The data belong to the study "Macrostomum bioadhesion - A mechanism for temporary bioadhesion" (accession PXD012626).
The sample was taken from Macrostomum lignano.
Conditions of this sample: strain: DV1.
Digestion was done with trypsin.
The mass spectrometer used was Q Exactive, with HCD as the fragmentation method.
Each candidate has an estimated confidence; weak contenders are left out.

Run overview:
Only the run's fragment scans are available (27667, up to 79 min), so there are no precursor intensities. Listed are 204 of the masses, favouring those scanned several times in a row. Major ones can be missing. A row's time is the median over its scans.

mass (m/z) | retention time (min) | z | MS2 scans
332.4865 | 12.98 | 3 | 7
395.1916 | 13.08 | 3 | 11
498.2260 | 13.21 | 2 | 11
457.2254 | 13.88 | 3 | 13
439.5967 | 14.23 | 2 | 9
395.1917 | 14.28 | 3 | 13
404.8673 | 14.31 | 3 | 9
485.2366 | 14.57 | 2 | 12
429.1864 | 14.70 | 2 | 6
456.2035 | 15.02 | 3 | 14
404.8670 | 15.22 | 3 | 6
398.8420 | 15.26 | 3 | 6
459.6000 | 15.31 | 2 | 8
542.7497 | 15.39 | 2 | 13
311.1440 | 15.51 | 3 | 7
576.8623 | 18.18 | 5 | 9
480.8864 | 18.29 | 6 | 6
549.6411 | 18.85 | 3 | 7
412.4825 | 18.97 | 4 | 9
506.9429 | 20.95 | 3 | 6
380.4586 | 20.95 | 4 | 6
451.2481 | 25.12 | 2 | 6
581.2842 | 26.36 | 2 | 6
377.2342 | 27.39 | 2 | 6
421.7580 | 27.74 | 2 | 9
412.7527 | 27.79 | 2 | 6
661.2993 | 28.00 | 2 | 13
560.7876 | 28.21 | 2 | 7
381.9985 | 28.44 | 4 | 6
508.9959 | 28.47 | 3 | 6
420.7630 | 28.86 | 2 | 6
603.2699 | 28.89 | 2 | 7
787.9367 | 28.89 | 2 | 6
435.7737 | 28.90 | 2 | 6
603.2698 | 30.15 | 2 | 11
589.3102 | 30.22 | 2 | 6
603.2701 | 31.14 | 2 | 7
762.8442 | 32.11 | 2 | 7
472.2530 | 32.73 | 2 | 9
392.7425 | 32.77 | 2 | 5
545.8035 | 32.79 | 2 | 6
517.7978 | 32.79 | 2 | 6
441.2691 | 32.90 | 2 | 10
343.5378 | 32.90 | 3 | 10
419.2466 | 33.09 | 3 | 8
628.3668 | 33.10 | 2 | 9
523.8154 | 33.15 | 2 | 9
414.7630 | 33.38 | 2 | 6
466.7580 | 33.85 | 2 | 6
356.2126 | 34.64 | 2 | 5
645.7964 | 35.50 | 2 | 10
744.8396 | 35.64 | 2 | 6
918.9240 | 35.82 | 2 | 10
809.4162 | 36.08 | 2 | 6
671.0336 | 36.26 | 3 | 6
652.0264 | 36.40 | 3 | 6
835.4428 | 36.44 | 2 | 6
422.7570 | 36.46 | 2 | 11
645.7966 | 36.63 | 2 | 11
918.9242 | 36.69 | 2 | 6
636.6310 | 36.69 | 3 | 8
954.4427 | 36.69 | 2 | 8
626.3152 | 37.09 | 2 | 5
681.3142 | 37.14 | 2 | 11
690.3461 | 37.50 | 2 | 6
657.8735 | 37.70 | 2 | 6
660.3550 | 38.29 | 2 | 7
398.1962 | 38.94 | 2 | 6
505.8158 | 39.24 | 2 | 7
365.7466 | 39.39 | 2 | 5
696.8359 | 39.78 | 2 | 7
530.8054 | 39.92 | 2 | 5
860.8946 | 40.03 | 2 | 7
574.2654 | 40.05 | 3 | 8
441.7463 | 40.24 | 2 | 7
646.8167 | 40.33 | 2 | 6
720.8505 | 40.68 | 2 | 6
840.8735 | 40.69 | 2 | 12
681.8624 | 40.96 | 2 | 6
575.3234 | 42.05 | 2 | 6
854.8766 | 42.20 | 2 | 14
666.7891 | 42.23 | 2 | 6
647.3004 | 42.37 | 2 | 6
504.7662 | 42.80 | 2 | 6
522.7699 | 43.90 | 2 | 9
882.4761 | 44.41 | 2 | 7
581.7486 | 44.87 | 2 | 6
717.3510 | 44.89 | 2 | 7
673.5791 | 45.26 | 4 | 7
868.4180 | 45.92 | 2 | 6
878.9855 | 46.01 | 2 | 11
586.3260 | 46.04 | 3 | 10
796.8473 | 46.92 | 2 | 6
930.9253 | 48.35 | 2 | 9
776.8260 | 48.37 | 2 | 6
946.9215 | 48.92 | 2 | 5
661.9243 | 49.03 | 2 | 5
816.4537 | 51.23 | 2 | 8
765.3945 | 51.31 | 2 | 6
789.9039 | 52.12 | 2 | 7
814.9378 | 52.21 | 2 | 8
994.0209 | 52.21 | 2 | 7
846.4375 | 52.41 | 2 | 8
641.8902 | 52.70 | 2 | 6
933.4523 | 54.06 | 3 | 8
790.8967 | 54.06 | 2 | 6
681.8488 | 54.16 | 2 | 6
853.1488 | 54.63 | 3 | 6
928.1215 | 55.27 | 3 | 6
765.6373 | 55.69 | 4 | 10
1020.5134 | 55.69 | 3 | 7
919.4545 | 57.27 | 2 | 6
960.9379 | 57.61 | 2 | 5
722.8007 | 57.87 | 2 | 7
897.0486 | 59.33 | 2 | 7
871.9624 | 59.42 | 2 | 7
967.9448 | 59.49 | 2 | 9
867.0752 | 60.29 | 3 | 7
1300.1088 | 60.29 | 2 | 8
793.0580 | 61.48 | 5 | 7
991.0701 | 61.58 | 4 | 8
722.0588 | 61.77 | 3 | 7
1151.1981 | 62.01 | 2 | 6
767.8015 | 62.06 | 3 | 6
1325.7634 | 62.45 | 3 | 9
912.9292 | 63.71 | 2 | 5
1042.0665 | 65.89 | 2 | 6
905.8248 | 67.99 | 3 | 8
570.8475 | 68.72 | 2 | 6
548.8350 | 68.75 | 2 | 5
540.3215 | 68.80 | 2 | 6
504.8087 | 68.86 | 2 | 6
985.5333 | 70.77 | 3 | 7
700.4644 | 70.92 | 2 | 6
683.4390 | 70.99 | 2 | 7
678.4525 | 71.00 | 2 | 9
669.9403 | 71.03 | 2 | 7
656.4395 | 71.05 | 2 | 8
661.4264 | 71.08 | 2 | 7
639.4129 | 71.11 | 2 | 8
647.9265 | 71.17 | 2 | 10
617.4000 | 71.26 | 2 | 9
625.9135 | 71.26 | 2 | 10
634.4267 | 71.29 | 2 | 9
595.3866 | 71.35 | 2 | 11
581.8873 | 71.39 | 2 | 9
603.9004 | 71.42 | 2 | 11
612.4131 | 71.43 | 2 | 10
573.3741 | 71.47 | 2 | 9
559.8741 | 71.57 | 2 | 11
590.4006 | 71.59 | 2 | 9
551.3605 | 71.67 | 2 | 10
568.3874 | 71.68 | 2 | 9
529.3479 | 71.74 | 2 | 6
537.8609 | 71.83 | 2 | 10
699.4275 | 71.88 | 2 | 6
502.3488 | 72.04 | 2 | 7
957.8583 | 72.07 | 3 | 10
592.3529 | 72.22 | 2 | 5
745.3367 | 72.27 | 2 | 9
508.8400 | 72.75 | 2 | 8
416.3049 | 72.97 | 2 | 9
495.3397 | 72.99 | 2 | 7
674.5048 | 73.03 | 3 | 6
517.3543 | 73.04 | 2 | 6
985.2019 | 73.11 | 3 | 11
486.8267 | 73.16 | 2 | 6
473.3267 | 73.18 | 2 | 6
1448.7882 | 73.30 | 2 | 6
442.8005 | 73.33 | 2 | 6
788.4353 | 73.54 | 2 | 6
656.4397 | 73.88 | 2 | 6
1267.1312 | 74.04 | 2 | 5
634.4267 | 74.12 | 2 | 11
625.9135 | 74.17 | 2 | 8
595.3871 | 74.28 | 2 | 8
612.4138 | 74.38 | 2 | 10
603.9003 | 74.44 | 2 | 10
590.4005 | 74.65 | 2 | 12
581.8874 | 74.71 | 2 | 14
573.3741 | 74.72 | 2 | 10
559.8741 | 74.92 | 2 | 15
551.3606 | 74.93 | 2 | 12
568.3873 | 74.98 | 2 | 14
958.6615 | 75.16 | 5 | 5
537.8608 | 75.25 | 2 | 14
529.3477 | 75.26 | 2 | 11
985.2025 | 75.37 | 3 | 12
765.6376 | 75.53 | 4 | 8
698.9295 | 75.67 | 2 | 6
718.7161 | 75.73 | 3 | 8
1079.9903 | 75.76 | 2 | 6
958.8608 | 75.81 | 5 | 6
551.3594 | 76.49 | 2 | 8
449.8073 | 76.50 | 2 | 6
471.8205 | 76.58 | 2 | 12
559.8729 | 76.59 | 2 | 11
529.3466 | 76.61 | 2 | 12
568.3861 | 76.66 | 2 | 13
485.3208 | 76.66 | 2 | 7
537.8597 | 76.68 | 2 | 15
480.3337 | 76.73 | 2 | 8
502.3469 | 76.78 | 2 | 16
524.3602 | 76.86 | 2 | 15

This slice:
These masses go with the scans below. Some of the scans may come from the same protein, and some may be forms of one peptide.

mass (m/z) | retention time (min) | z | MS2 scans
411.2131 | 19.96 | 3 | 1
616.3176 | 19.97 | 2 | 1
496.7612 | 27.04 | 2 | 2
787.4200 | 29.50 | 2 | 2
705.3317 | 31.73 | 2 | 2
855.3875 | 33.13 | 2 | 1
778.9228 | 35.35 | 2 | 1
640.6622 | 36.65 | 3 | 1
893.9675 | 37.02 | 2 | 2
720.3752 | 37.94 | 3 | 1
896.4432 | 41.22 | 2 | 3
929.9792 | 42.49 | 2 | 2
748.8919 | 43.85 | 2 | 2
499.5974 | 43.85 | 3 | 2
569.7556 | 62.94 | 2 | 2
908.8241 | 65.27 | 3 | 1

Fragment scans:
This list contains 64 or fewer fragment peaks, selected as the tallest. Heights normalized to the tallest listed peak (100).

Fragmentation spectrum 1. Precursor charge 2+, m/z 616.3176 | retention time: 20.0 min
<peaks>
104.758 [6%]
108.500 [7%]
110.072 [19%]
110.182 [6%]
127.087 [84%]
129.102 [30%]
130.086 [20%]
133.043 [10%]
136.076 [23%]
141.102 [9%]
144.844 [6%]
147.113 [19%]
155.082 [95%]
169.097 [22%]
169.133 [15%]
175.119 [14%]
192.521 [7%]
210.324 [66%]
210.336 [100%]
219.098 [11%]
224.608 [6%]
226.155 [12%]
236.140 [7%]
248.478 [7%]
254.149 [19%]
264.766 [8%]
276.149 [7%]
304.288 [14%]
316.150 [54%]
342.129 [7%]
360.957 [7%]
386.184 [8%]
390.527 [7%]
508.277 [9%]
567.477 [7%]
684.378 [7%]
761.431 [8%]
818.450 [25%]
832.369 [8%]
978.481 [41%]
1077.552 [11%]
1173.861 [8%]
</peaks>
Leading candidate: GPVC(cam)GPRPTYK (confidence 0.99)
Interpreted peaks:
* 147.11 = y(1)
* 508.28 = y(4)
* 761.43 = y(6)
* 818.45 = y(7)
* 978.48 = y(8)
* 1077.55 = y(9)
* 155.08 = b(2)
* 254.15 = b(3)
* 129.10 = y(1)-H2O
* 130.09 = y(1)-NH3
* 236.14 = b(3)-H2O
* 127.09 = a(2)
* 226.16 = a(3)
* 133.04 = immonium C(cam)
* 136.08 = immonium Y

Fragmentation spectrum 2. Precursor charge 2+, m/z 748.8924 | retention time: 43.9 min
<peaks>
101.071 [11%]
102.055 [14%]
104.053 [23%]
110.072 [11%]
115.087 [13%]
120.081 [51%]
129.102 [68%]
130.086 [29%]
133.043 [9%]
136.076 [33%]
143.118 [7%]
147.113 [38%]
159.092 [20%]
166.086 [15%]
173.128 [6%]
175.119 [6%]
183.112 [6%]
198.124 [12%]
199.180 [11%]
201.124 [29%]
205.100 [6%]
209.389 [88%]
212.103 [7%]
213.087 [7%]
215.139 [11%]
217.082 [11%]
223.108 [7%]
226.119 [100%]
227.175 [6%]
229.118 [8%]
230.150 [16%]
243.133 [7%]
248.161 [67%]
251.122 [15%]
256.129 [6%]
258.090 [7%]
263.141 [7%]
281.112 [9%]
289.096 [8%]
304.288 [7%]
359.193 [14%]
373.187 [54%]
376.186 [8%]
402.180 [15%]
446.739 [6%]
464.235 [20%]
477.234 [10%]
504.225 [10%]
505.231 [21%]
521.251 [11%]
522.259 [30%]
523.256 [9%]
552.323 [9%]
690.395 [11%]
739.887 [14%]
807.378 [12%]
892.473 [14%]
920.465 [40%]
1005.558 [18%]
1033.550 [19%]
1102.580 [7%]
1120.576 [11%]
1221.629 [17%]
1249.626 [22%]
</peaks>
Leading candidate: MFDRLSGLLSETK (confidence 0.99)
Interpreted peaks:
* 147.11 = y(1)
* 248.16 = y(2)
* 464.24 = y(4)
* 552.32 = y(10)++
* 807.38 = b(7)
* 920.47 = b(8)
* 1033.55 = b(9)
* 1120.58 = b(10)
* 1249.63 = b(11)
* 129.10 = y(1)-H2O
* 130.09 = y(1)-NH3
* 230.15 = y(2)-H2O
* 359.19 = y(3)-H2O
* 1102.58 = b(10)-H2O
* 251.12 = a(2)
* 892.47 = a(8)
* 1005.56 = a(9)
* 1221.63 = a(11)
* 739.89 = prec-H2O++
* 102.06 = immonium E
* 104.05 = immonium M
* 120.08 = immonium F

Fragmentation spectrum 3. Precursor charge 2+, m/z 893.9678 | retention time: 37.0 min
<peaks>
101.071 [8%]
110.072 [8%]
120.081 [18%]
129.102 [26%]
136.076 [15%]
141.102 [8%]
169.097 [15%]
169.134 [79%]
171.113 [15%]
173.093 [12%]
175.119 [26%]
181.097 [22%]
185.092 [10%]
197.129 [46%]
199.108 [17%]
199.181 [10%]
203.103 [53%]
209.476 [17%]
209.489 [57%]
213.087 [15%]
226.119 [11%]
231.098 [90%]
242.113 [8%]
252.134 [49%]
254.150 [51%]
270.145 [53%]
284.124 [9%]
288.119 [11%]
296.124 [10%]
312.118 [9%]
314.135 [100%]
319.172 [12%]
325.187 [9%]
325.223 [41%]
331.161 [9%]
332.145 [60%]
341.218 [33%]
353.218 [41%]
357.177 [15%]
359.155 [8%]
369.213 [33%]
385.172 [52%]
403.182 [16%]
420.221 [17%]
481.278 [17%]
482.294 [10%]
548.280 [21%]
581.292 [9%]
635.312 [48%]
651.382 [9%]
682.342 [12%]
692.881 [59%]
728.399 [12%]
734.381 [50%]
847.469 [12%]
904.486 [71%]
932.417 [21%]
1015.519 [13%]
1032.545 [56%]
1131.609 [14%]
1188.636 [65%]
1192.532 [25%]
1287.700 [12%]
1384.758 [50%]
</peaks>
Leading candidate: TETAPVGVQGIVSGATGSR (confidence 0.99)
Interpreted peaks:
* 175.12 = y(1)
* 319.17 = y(3)
* 420.22 = y(4)
* 548.28 = y(6)
* 635.31 = y(7)
* 734.38 = y(8)
* 847.47 = y(9)
* 904.49 = y(10)
* 1032.55 = y(11)
* 1131.61 = y(12)
* 1188.64 = y(13)
* 1287.70 = y(14)
* 1384.76 = y(15)
* 692.88 = y(15)++
* 728.40 = y(16)++
* 231.10 = b(2)
* 332.15 = b(3)
* 403.18 = b(4)
* 1015.52 = y(11)-NH3
* 213.09 = b(2)-H2O
* 314.14 = b(3)-H2O
* 385.17 = b(4)-H2O
* 581.29 = b(6)-H2O
* 203.10 = a(2)
* 141.10 = int(AP-CO)
* 169.10 = int(AP)
* 169.13 = int(PV-CO)
* 171.11 = int(GI)
* 173.09 = int(TA)
* 197.13 = int(PV)
* 252.13 = int(TAP-H2O)
* 254.15 = int(PVG)
* 270.15 = int(TAP)
* 325.19 = int(APVG)
* 353.22 = int(PVGV)
* 369.21 = int(TAPV)
* 481.28 = int(PVGVQ)
* 101.07 = immonium Q

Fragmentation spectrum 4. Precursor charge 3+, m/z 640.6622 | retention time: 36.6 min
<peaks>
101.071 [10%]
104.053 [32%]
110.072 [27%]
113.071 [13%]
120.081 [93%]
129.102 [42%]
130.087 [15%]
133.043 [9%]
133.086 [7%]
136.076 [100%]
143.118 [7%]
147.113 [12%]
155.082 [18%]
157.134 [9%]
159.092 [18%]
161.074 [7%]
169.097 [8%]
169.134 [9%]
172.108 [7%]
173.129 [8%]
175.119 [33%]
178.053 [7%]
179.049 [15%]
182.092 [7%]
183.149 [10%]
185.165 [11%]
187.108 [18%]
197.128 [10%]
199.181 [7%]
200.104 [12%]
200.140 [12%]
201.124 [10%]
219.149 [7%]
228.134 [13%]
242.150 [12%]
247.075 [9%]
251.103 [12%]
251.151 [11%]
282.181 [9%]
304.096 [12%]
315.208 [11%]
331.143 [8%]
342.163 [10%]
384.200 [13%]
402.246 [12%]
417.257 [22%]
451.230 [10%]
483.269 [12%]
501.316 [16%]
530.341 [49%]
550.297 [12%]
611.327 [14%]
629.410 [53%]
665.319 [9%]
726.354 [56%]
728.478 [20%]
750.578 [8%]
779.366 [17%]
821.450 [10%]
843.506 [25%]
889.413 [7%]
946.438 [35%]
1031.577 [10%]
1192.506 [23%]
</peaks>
Leading candidate: (ac)-ANRVQDYGMDVVINRK (confidence 0.99)
Interpreted peaks:
* 147.11 = y(1)
* 417.26 = y(3)
* 530.34 = y(4)
* 629.41 = y(5)
* 315.21 = y(5)++
* 728.48 = y(6)
* 843.51 = y(7)
* 384.20 = b(3)
* 483.27 = b(4)
* 611.33 = b(5)
* 726.35 = b(6)
* 889.41 = b(7)
* 946.44 = b(8)
* 1192.51 = b(10)
* 129.10 = y(1)-H2O
* 130.09 = y(1)-NH3
* 200.10 = a(2)
* 200.14 = int(VQ-CO)
* 228.13 = int(VQ)
* 247.08 = int(MD)
* 304.10 = int(GMD)
* 101.07 = immonium Q
* 104.05 = immonium M
* 136.08 = immonium Y

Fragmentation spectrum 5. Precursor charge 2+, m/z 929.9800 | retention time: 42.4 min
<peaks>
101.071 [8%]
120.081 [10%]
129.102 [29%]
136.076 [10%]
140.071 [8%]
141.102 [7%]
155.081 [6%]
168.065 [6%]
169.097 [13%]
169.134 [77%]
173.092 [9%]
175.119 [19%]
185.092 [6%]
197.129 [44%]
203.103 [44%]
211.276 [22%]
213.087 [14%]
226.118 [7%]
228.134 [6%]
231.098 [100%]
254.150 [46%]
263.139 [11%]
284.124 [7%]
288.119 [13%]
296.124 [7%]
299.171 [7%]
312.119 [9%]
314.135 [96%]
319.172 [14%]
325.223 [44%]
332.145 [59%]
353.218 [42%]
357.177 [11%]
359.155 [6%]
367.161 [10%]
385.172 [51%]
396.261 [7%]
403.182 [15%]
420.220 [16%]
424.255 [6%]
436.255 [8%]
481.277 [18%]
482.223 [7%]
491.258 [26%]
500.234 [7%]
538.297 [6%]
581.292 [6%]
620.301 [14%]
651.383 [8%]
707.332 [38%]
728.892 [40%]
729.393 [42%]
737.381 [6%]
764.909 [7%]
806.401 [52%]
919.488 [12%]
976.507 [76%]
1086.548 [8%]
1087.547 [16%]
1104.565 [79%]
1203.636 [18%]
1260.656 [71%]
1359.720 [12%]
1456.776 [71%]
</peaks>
Leading candidate: TETAPVGVQGIVSEATGSR (confidence 0.99)
Interpreted peaks:
* 175.12 = y(1)
* 319.17 = y(3)
* 420.22 = y(4)
* 491.26 = y(5)
* 620.30 = y(6)
* 707.33 = y(7)
* 806.40 = y(8)
* 919.49 = y(9)
* 976.51 = y(10)
* 1104.57 = y(11)
* 1203.64 = y(12)
* 1260.66 = y(13)
* 1359.72 = y(14)
* 1456.78 = y(15)
* 728.89 = y(15)++
* 231.10 = b(2)
* 332.15 = b(3)
* 403.18 = b(4)
* 500.23 = b(5)
* 1086.55 = y(11)-H2O
* 1087.55 = y(11)-NH3
* 213.09 = b(2)-H2O
* 314.14 = b(3)-H2O
* 385.17 = b(4)-H2O
* 482.22 = b(5)-H2O
* 581.29 = b(6)-H2O
* 737.38 = b(8)-H2O
* 203.10 = a(2)
* 141.10 = int(AP-CO)
* 155.08 = int(TA-H2O)
* 169.10 = int(AP)
* 169.13 = int(PV-CO)
* 173.09 = int(TA)
* 197.13 = int(PV)
* 228.13 = int(VQ)
* 254.15 = int(PVG)
* 288.12 = int(SEA)
* 299.17 = int(QGI)
* 353.22 = int(PVGV)
* 359.16 = int(EATG)
* 481.28 = int(PVGVQ)
* 538.30 = int(PVGVQG)
* 101.07 = immonium Q
* 729.39 = y(15)++ M+1

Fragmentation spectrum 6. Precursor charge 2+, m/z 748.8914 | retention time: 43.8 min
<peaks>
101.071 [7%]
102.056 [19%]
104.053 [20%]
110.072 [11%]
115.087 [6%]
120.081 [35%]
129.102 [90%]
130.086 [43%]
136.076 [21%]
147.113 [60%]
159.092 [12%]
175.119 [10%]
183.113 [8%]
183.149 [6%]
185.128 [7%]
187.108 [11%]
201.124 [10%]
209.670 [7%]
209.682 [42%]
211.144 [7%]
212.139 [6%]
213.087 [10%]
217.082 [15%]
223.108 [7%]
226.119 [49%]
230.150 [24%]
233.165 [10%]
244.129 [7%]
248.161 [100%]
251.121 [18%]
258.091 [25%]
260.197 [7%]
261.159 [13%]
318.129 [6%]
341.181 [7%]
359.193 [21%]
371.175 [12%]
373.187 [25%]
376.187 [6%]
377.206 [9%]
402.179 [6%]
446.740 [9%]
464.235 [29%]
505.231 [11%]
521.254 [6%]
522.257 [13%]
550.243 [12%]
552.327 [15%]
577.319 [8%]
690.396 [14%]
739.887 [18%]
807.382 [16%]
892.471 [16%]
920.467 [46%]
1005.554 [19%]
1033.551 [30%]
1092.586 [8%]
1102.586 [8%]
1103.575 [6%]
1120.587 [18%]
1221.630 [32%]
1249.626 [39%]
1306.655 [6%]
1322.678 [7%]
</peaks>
Same precursor as scan 2 and at about the same time. Recurring here: that scan's b(8), b(9), b(10), b(11), y(1), y(2), y(4) and y(10)++.
Leading candidate: MFDRLSGLLSETK (confidence 0.99)
Interpreted peaks:
* 147.11 = y(1)
* 248.16 = y(2)
* 377.21 = y(3)
* 464.24 = y(4)
* 577.32 = y(5)
* 552.33 = y(10)++
* 550.24 = b(4)
* 807.38 = b(7)
* 920.47 = b(8)
* 1033.55 = b(9)
* 1120.59 = b(10)
* 1249.63 = b(11)
* 129.10 = y(1)-H2O
* 130.09 = y(1)-NH3
* 230.15 = y(2)-H2O
* 359.19 = y(3)-H2O
* 251.12 = a(2)
* 892.47 = a(8)
* 1005.55 = a(9)
* 1092.59 = a(10)
* 1221.63 = a(11)
* 739.89 = prec-H2O++
* 183.11 = int(LS-H2O)
* 201.12 = int(LS)
* 217.08 = int(SE)
* 318.13 = int(SET)
* 102.06 = immonium E
* 104.05 = immonium M
* 120.08 = immonium F

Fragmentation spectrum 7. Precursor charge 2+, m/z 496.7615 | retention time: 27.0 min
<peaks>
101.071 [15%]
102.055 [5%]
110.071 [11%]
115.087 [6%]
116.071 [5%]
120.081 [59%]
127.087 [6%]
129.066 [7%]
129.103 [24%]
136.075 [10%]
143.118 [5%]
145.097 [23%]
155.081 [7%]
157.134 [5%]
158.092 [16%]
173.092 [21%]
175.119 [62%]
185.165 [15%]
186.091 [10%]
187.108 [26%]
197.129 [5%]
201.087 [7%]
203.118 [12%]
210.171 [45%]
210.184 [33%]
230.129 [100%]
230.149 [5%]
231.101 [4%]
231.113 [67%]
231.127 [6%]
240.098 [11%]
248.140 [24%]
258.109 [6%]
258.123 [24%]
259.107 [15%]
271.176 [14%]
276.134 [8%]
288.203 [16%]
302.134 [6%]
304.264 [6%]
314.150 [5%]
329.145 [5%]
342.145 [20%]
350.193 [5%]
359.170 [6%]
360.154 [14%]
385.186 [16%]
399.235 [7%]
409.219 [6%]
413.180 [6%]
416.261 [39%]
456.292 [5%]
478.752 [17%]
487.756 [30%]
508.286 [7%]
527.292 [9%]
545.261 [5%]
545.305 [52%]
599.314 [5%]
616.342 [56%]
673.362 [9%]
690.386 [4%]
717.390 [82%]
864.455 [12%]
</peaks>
Leading candidate: QFTAEQLR (confidence 0.99)
Interpreted peaks:
* 175.12 = y(1)
* 288.20 = y(2)
* 416.26 = y(3)
* 545.31 = y(4)
* 616.34 = y(5)
* 717.39 = y(6)
* 864.46 = y(7)
* 276.13 = b(2)
* 158.09 = y(1)-NH3
* 271.18 = y(2)-NH3
* 399.24 = y(3)-NH3
* 527.29 = y(4)-H2O
* 599.31 = y(5)-NH3
* 350.19 = y(6)-H2O++
* 258.12 = b(2)-H2O
* 259.11 = b(2)-NH3
* 359.17 = b(3)-H2O
* 360.15 = b(3)-NH3
* 101.07 = a(1)
* 248.14 = a(2)
* 487.76 = prec-H2O++
* 145.10 = int(TA-CO)
* 155.08 = int(TA-H2O)
* 173.09 = int(TA)
* 201.09 = int(AE)
* 240.10 = int(EQ-H2O)
* 258.11 = int(EQ)
* 302.13 = int(TAE)
* 329.15 = int(AEQ)
* 102.06 = immonium E
* 120.08 = immonium F

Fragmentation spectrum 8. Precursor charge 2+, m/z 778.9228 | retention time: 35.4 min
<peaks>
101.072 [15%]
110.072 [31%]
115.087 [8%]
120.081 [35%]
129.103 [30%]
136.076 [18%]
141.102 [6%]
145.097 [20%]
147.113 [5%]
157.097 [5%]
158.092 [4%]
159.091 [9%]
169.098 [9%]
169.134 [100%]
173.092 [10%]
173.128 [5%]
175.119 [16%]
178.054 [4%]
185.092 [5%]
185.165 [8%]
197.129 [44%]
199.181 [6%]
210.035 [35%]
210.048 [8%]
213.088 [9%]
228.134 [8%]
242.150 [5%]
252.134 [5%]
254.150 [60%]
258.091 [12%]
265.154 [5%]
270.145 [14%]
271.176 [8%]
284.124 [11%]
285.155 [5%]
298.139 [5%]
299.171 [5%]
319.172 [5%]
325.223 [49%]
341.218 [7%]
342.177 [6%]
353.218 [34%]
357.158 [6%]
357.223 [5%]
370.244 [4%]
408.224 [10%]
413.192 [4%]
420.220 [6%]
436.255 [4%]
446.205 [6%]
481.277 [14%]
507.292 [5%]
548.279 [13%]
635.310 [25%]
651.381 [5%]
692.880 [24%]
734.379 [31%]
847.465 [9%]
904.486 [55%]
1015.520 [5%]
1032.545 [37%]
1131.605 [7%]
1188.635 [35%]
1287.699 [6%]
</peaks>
Compared with scan 3, this peptide measures about 230.09 Da lighter. Shared peaks include that scan's y(8), y(9), y(10), y(11), y(12), y(13), y(14) and y(15)++. Moved by the same mass: scan 3's b(4) to 173.09 (b(2) here).
Leading candidate: TAPVGVQGIVSGATGSR (confidence 0.99)
Interpreted peaks:
* 175.12 = y(1)
* 319.17 = y(3)
* 420.22 = y(4)
* 548.28 = y(6)
* 635.31 = y(7)
* 734.38 = y(8)
* 847.47 = y(9)
* 904.49 = y(10)
* 1032.55 = y(11)
* 1131.61 = y(12)
* 1188.64 = y(13)
* 1287.70 = y(14)
* 692.88 = y(15)++
* 173.09 = b(2)
* 270.15 = b(3)
* 158.09 = y(1)-NH3
* 1015.52 = y(11)-NH3
* 252.13 = b(3)-H2O
* 408.22 = b(5)-H2O
* 507.29 = b(6)-H2O
* 145.10 = a(2)
* 242.15 = a(3)
* 254.15 = int(PVG)
* 285.16 = int(GVQ)
* 299.17 = int(QGI)
* 342.18 = int(GVQG)
* 353.22 = int(PVGV)
* 481.28 = int(PVGVQ)
* 101.07 = immonium Q

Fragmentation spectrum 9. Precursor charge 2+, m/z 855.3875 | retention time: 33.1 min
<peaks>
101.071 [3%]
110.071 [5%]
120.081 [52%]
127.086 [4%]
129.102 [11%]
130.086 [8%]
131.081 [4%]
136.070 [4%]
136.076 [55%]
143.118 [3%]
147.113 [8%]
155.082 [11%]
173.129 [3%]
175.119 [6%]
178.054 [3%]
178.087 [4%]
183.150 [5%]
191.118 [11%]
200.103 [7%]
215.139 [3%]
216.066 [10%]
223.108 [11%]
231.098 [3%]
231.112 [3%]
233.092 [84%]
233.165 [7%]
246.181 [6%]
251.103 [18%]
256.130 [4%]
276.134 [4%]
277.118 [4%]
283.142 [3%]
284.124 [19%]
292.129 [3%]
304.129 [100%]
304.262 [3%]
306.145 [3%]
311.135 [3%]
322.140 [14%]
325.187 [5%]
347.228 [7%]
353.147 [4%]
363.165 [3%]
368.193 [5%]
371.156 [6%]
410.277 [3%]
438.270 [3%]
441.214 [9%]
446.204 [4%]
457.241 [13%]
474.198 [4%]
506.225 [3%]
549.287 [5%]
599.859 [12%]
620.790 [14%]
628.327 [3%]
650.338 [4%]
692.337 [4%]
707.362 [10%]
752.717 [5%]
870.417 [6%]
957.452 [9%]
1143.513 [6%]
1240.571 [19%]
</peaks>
Leading candidate: YSAFPGESYGTSDTVK at M+1 (confidence 0.99)
Interpreted peaks:
* 147.11 = y(1)
* 246.18 = y(2)
* 347.23 = y(3)
* 549.29 = y(5)
* 650.34 = y(6)
* 707.36 = y(7)
* 870.42 = y(8)
* 957.45 = y(9)
* 1143.51 = y(11)
* 1240.57 = y(12)
* 620.79 = y(12)++
* 251.10 = b(2)
* 322.14 = b(3)
* 129.10 = y(1)-H2O
* 130.09 = y(1)-NH3
* 233.09 = b(2)-H2O
* 304.13 = b(3)-H2O
* 223.11 = a(2)
* 127.09 = int(PG-CO)
* 155.08 = int(PG)
* 284.12 = int(PGE)
* 306.15 = int(SAF)
* 371.16 = int(PGES)
* 120.08 = immonium F
* 136.08 = immonium Y

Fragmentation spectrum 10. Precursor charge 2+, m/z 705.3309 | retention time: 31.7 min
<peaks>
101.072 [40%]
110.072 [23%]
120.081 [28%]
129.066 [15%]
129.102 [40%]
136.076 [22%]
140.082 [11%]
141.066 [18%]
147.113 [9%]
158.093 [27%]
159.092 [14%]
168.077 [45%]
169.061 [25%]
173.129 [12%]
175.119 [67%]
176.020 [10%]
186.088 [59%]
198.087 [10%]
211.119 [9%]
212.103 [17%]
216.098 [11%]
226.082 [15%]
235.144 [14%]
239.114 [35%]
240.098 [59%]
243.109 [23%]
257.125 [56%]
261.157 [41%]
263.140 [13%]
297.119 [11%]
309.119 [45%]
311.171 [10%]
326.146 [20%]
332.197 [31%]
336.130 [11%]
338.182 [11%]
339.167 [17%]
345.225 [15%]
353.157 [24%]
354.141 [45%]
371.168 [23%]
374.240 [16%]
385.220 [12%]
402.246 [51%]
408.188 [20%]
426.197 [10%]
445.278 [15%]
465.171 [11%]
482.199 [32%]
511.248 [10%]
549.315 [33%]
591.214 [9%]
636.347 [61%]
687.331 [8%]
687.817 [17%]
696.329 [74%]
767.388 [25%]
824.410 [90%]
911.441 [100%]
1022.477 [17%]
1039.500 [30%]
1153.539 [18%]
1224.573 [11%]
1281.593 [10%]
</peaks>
Leading candidate: QGANQSGMSFGGIR (confidence 0.99)
Interpreted peaks:
* 175.12 = y(1)
* 345.23 = y(3)
* 402.25 = y(4)
* 549.32 = y(5)
* 636.35 = y(6)
* 767.39 = y(7)
* 824.41 = y(8)
* 911.44 = y(9)
* 1039.50 = y(10)
* 1153.54 = y(11)
* 1224.57 = y(12)
* 1281.59 = y(13)
* 186.09 = b(2)
* 257.13 = b(3)
* 371.17 = b(4)
* 385.22 = y(4)-NH3
* 1022.48 = y(10)-NH3
* 511.25 = y(10)-H2O++
* 168.08 = b(2)-H2O
* 169.06 = b(2)-NH3
* 239.11 = b(3)-H2O
* 240.10 = b(3)-NH3
* 353.16 = b(4)-H2O
* 354.14 = b(4)-NH3
* 482.20 = b(5)-NH3
* 101.07 = a(1)
* 158.09 = a(2)
* 696.33 = prec-H2O++
* 129.07 = int(GA)
* 198.09 = int(QS-H2O)
* 216.10 = int(QS)
* 243.11 = int(NQ)
* 120.08 = immonium F

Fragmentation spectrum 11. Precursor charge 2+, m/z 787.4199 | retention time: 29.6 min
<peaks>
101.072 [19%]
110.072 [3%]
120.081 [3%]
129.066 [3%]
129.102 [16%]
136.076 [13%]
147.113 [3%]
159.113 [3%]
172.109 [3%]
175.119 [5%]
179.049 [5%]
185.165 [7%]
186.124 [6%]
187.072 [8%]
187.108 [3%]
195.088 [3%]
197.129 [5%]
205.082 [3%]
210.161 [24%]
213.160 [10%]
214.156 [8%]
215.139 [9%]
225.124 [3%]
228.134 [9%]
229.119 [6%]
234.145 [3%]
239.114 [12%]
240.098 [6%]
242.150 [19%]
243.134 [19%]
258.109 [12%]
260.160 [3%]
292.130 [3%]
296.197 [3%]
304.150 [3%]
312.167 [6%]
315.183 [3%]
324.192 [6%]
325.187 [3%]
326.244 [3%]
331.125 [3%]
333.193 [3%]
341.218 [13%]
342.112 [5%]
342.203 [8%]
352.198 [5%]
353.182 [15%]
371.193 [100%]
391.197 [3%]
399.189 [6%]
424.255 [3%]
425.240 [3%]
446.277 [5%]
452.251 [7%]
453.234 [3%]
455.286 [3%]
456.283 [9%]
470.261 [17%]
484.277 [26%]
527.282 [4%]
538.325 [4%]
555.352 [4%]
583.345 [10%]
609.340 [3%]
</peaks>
Leading candidate: no reliable match

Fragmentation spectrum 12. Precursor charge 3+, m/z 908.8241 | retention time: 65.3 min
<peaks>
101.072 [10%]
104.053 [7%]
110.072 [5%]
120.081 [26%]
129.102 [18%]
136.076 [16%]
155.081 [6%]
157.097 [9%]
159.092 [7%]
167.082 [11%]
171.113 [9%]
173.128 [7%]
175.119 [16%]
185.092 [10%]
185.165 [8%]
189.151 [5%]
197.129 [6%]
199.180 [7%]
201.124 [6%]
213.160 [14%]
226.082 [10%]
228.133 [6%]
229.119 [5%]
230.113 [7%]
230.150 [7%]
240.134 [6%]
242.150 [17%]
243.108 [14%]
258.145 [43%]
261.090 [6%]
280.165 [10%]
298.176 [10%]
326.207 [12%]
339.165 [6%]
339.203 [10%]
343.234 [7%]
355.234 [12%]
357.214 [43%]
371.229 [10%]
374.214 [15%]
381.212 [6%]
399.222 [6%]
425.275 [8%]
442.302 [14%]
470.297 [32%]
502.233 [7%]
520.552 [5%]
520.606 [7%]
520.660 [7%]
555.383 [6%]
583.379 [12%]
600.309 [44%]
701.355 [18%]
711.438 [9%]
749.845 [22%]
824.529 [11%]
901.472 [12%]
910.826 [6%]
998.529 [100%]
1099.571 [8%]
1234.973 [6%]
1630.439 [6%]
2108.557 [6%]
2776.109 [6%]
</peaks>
Leading candidate: SGIVLIQLMESVLNQTPSLTPEAQR (confidence 0.99)
Interpreted peaks:
* 175.12 = y(1)
* 374.21 = y(3)
* 600.31 = y(5)
* 701.36 = y(6)
* 901.47 = y(8)
* 998.53 = y(9)
* 1099.57 = y(10)
* 258.15 = b(3)
* 357.21 = b(4)
* 470.30 = b(5)
* 583.38 = b(6)
* 711.44 = b(7)
* 824.53 = b(8)
* 240.13 = b(3)-H2O
* 339.20 = b(4)-H2O
* 230.15 = a(3)
* 442.30 = a(5)
* 555.38 = a(6)
* 157.10 = int(PS-CO)
* 167.08 = int(PS-H2O)
* 171.11 = int(GI)
* 173.13 = int(SL-CO)
* 185.09 = int(PS)
* 185.17 = int(IV-CO)
* 201.12 = int(SL)
* 213.16 = int(IV)
* 228.13 = int(LN)
* 230.11 = int(QT)
* 242.15 = int(IQ)
* 243.11 = int(NQ)
* 261.09 = int(ME)
* 280.17 = int(PSL-H2O)
* 298.18 = int(PSL)
* 355.23 = int(LIQ)
* 399.22 = int(TPSL)
* 502.23 = int(QLME)
* 101.07 = immonium Q
* 104.05 = immonium M

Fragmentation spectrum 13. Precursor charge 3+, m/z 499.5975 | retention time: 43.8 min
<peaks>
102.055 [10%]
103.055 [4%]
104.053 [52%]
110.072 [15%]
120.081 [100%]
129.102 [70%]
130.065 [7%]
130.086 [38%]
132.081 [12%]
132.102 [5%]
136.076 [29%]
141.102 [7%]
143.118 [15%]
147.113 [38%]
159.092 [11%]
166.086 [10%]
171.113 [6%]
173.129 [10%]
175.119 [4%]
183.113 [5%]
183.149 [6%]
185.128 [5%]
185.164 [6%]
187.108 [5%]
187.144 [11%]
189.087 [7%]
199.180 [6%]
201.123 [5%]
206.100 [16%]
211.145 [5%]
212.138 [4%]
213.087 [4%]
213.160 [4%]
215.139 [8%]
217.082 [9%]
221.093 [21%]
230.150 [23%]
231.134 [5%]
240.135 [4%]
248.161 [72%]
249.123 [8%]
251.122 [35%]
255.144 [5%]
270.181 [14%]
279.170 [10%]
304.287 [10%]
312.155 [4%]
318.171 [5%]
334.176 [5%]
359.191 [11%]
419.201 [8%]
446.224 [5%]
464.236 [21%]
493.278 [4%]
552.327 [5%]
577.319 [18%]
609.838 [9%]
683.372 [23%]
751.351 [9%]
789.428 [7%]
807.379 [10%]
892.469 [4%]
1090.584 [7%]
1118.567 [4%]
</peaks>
Same neutral mass as scan 2, in a different charge state and at about the same time. Recurring here: scan 2's b(7), y(1), y(2), y(4) and y(10)++.
Leading candidate: MFDRLSGLLSETK (confidence 0.99)
Interpreted peaks:
* 147.11 = y(1)
* 248.16 = y(2)
* 464.24 = y(4)
* 577.32 = y(5)
* 552.33 = y(10)++
* 609.84 = y(11)++
* 683.37 = y(12)++
* 807.38 = b(7)
* 129.10 = y(1)-H2O
* 130.09 = y(1)-NH3
* 230.15 = y(2)-H2O
* 231.13 = y(2)-NH3
* 359.19 = y(3)-H2O
* 446.22 = y(4)-H2O
* 251.12 = a(2)
* 143.12 = int(GL-CO)
* 171.11 = int(GL)
* 173.13 = int(LS-CO)
* 183.11 = int(LS-H2O)
* 189.09 = int(SE-CO)
* 201.12 = int(LS)
* 217.08 = int(SE)
* 419.20 = int(FDR)
* 102.06 = immonium E
* 104.05 = immonium M
* 120.08 = immonium F

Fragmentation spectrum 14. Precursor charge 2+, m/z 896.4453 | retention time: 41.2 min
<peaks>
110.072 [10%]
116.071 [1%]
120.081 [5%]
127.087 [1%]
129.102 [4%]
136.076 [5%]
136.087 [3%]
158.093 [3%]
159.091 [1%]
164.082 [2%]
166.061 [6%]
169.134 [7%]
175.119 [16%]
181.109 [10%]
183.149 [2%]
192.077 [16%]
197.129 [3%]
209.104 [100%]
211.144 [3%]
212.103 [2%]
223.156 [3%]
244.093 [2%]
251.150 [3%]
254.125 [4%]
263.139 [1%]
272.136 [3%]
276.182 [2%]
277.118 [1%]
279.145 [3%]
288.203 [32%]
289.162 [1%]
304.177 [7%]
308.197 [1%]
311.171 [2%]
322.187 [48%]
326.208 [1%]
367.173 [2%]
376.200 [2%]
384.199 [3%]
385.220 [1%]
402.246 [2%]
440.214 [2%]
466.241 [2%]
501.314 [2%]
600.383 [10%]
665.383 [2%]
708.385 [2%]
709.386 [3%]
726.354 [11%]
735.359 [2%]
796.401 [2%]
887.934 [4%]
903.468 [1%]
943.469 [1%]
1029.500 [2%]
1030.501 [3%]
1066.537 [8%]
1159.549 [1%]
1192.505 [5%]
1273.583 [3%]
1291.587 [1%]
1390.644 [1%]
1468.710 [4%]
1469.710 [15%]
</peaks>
Relative to scan 4, the neutral mass is about 128.09 Da lighter. The peaks in common include that scan's b(3), b(6) and b(10). Moved by the same mass: that scan's y(3) to 289.16 (y(2) here), y(4) to 402.25 (y(3) here), y(5) to 501.31 (y(4) here), y(6) to 600.38 (y(5) here).
Leading candidate: (ac)-ANRVQDYGMDVVINR (confidence 0.99)
Interpreted peaks:
* 175.12 = y(1)
* 289.16 = y(2)
* 402.25 = y(3)
* 501.31 = y(4)
* 600.38 = y(5)
* 903.47 = y(8)
* 1066.54 = y(9)
* 384.20 = b(3)
* 726.35 = b(6)
* 1192.51 = b(10)
* 1390.64 = b(12)
* 158.09 = y(1)-NH3
* 272.14 = y(2)-NH3
* 385.22 = y(3)-NH3
* 367.17 = b(3)-NH3
* 466.24 = b(4)-NH3
* 887.93 = prec-NH3++
* 136.08 = immonium Y

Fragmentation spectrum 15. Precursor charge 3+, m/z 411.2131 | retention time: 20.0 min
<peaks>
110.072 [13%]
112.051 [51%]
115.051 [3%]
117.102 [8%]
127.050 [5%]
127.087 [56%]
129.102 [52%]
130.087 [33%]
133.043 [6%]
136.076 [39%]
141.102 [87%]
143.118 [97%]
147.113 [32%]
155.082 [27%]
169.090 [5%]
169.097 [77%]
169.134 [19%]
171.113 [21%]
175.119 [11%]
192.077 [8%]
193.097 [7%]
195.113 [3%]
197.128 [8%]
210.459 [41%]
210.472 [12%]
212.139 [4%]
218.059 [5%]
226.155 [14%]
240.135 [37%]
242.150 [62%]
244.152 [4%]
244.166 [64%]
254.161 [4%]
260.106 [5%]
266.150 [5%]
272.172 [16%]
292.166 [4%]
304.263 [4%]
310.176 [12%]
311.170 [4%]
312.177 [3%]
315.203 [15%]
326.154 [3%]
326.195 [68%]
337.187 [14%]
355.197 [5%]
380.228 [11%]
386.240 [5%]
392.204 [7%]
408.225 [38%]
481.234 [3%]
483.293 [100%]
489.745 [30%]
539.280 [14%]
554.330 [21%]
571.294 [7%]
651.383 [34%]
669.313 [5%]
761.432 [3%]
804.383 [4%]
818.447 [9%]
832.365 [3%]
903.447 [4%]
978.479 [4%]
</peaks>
The same neutral mass as scan 1, in a different charge state and at about the same time. The peaks in common include scan 1's b(2), y(1), y(6), y(7) and y(8).
Leading candidate: GPVC(cam)GPRPTYK (confidence 0.99)
Interpreted peaks:
* 147.11 = y(1)
* 310.18 = y(2)
* 761.43 = y(6)
* 818.45 = y(7)
* 978.48 = y(8)
* 489.75 = y(8)++
* 539.28 = y(9)++
* 392.20 = y(10)+++
* 155.08 = b(2)
* 129.10 = y(1)-H2O
* 130.09 = y(1)-NH3
* 292.17 = y(2)-H2O
* 481.23 = y(8)-NH3++
* 804.38 = b(8)-NH3
* 127.09 = a(2)
* 226.16 = a(3)
* 133.04 = immonium C(cam)
* 136.08 = immonium Y

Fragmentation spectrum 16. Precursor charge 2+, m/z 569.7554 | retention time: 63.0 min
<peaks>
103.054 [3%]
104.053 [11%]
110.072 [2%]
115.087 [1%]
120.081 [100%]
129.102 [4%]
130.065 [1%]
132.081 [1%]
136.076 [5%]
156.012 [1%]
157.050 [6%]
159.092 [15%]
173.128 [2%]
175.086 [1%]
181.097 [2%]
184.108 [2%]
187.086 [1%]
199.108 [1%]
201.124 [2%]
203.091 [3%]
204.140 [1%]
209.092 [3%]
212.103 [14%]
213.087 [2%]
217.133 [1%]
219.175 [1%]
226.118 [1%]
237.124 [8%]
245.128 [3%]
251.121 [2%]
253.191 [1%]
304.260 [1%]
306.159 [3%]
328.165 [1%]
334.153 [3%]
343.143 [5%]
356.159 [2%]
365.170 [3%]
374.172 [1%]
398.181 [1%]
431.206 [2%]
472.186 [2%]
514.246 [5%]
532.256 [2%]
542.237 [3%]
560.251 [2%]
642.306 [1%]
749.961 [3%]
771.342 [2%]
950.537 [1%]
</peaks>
Leading candidate: unassigned

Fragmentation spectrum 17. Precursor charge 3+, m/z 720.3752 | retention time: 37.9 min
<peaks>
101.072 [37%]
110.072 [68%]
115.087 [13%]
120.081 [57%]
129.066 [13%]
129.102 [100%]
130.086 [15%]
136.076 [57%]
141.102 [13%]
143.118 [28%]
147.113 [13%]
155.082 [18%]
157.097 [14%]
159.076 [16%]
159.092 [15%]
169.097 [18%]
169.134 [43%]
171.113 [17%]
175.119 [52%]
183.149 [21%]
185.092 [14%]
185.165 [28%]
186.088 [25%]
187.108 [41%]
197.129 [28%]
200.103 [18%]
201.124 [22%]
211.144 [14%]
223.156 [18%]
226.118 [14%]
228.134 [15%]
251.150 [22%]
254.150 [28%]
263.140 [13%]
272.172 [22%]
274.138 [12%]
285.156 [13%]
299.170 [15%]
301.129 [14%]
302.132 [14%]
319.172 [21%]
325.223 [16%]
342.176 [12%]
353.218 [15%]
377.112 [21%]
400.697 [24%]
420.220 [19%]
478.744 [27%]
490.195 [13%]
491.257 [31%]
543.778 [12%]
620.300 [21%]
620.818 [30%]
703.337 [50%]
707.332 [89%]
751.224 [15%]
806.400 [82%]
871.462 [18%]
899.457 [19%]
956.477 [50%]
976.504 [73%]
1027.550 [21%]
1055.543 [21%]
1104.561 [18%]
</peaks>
Relative to scan 5, this peptide measures about 300.16 Da heavier. The peaks in common include that scan's y(3), y(4), y(5), y(6), y(7), y(8), y(10) and y(11). Moved by the same mass: scan 5's b(4) to 703.34 (b(7) here).
Leading candidate: GSRTETAPVGVQGIVSEATGSR (confidence 0.99)
Interpreted peaks:
* 175.12 = y(1)
* 319.17 = y(3)
* 420.22 = y(4)
* 491.26 = y(5)
* 620.30 = y(6)
* 707.33 = y(7)
* 806.40 = y(8)
* 976.50 = y(10)
* 1104.56 = y(11)
* 703.34 = b(7)
* 400.70 = b(8)++
* 899.46 = b(9)
* 956.48 = b(10)
* 478.74 = b(10)++
* 1055.54 = b(11)
* 620.82 = b(13)++
* 543.78 = y(11)-H2O++
* 871.46 = a(9)
* 1027.55 = a(11)
* 254.15 = int(PVG)
* 285.16 = int(GVQ)
* 299.17 = int(QGI)
* 302.13 = int(ETA)
* 342.18 = int(GVQG)
* 353.22 = int(PVGV)
* 101.07 = immonium Q

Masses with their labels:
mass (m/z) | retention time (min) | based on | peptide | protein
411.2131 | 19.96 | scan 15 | GPVC(cam)GPRPTYK | Calponin (A0A267EGI1)
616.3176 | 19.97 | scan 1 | GPVC(cam)GPRPTYK | Calponin (A0A267EGI1)
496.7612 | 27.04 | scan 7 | QFTAEQLR | Calponin (A0A267EGI1)
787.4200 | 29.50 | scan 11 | no label | -
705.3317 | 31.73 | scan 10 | QGANQSGMSFGGIR | Calponin (A0A267EGI1)
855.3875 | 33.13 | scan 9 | YSAFPGESYGTSDTVK at M+1 | SH3_10 domain-containing protein (A0A1I8HNL6)
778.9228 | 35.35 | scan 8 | TAPVGVQGIVSGATGSR | SH3_10 domain-containing protein (A0A1I8HNL6)
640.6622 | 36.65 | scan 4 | (ac)-ANRVQDYGMDVVINRK | Calponin (A0A267EGI1)
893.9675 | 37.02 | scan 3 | TETAPVGVQGIVSGATGSR | SH3_10 domain-containing protein (A0A1I8HNL6)
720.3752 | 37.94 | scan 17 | GSRTETAPVGVQGIVSEATGSR | SH3_10 domain-containing protein (A0A1I8HNL6)
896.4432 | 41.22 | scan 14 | (ac)-ANRVQDYGMDVVINR | Calponin (A0A267EGI1)
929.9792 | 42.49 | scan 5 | TETAPVGVQGIVSEATGSR | SH3_10 domain-containing protein (A0A1I8HNL6)
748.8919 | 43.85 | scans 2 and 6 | MFDRLSGLLSETK | Aldehyde dehydrogenase (A0A1I8IVZ0)
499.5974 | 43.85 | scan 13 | MFDRLSGLLSETK | Aldehyde dehydrogenase (A0A1I8IVZ0)
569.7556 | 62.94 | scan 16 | no label | -
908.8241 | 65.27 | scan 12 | SGIVLIQLMESVLNQTPSLTPEAQR | Calponin (A0A267EGI1)

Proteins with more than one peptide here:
- Scans 1, 4, 7, 10, 12, 14 and 15: 6 peptides of Calponin (BOX15_Mlig024485g1, A0A267EGI1). These scans cover residues 2-17, 56-80, 150-160, 164-171 and 304-317 of its 364 residues.
- Scans 3, 5, 8, 9 and 17: 5 peptides of SH3_10 domain-containing protein (A0A1I8HNL6). These scans cover residues 1536-1557, 1579-1594 and 1677-1695 of its 2314 residues.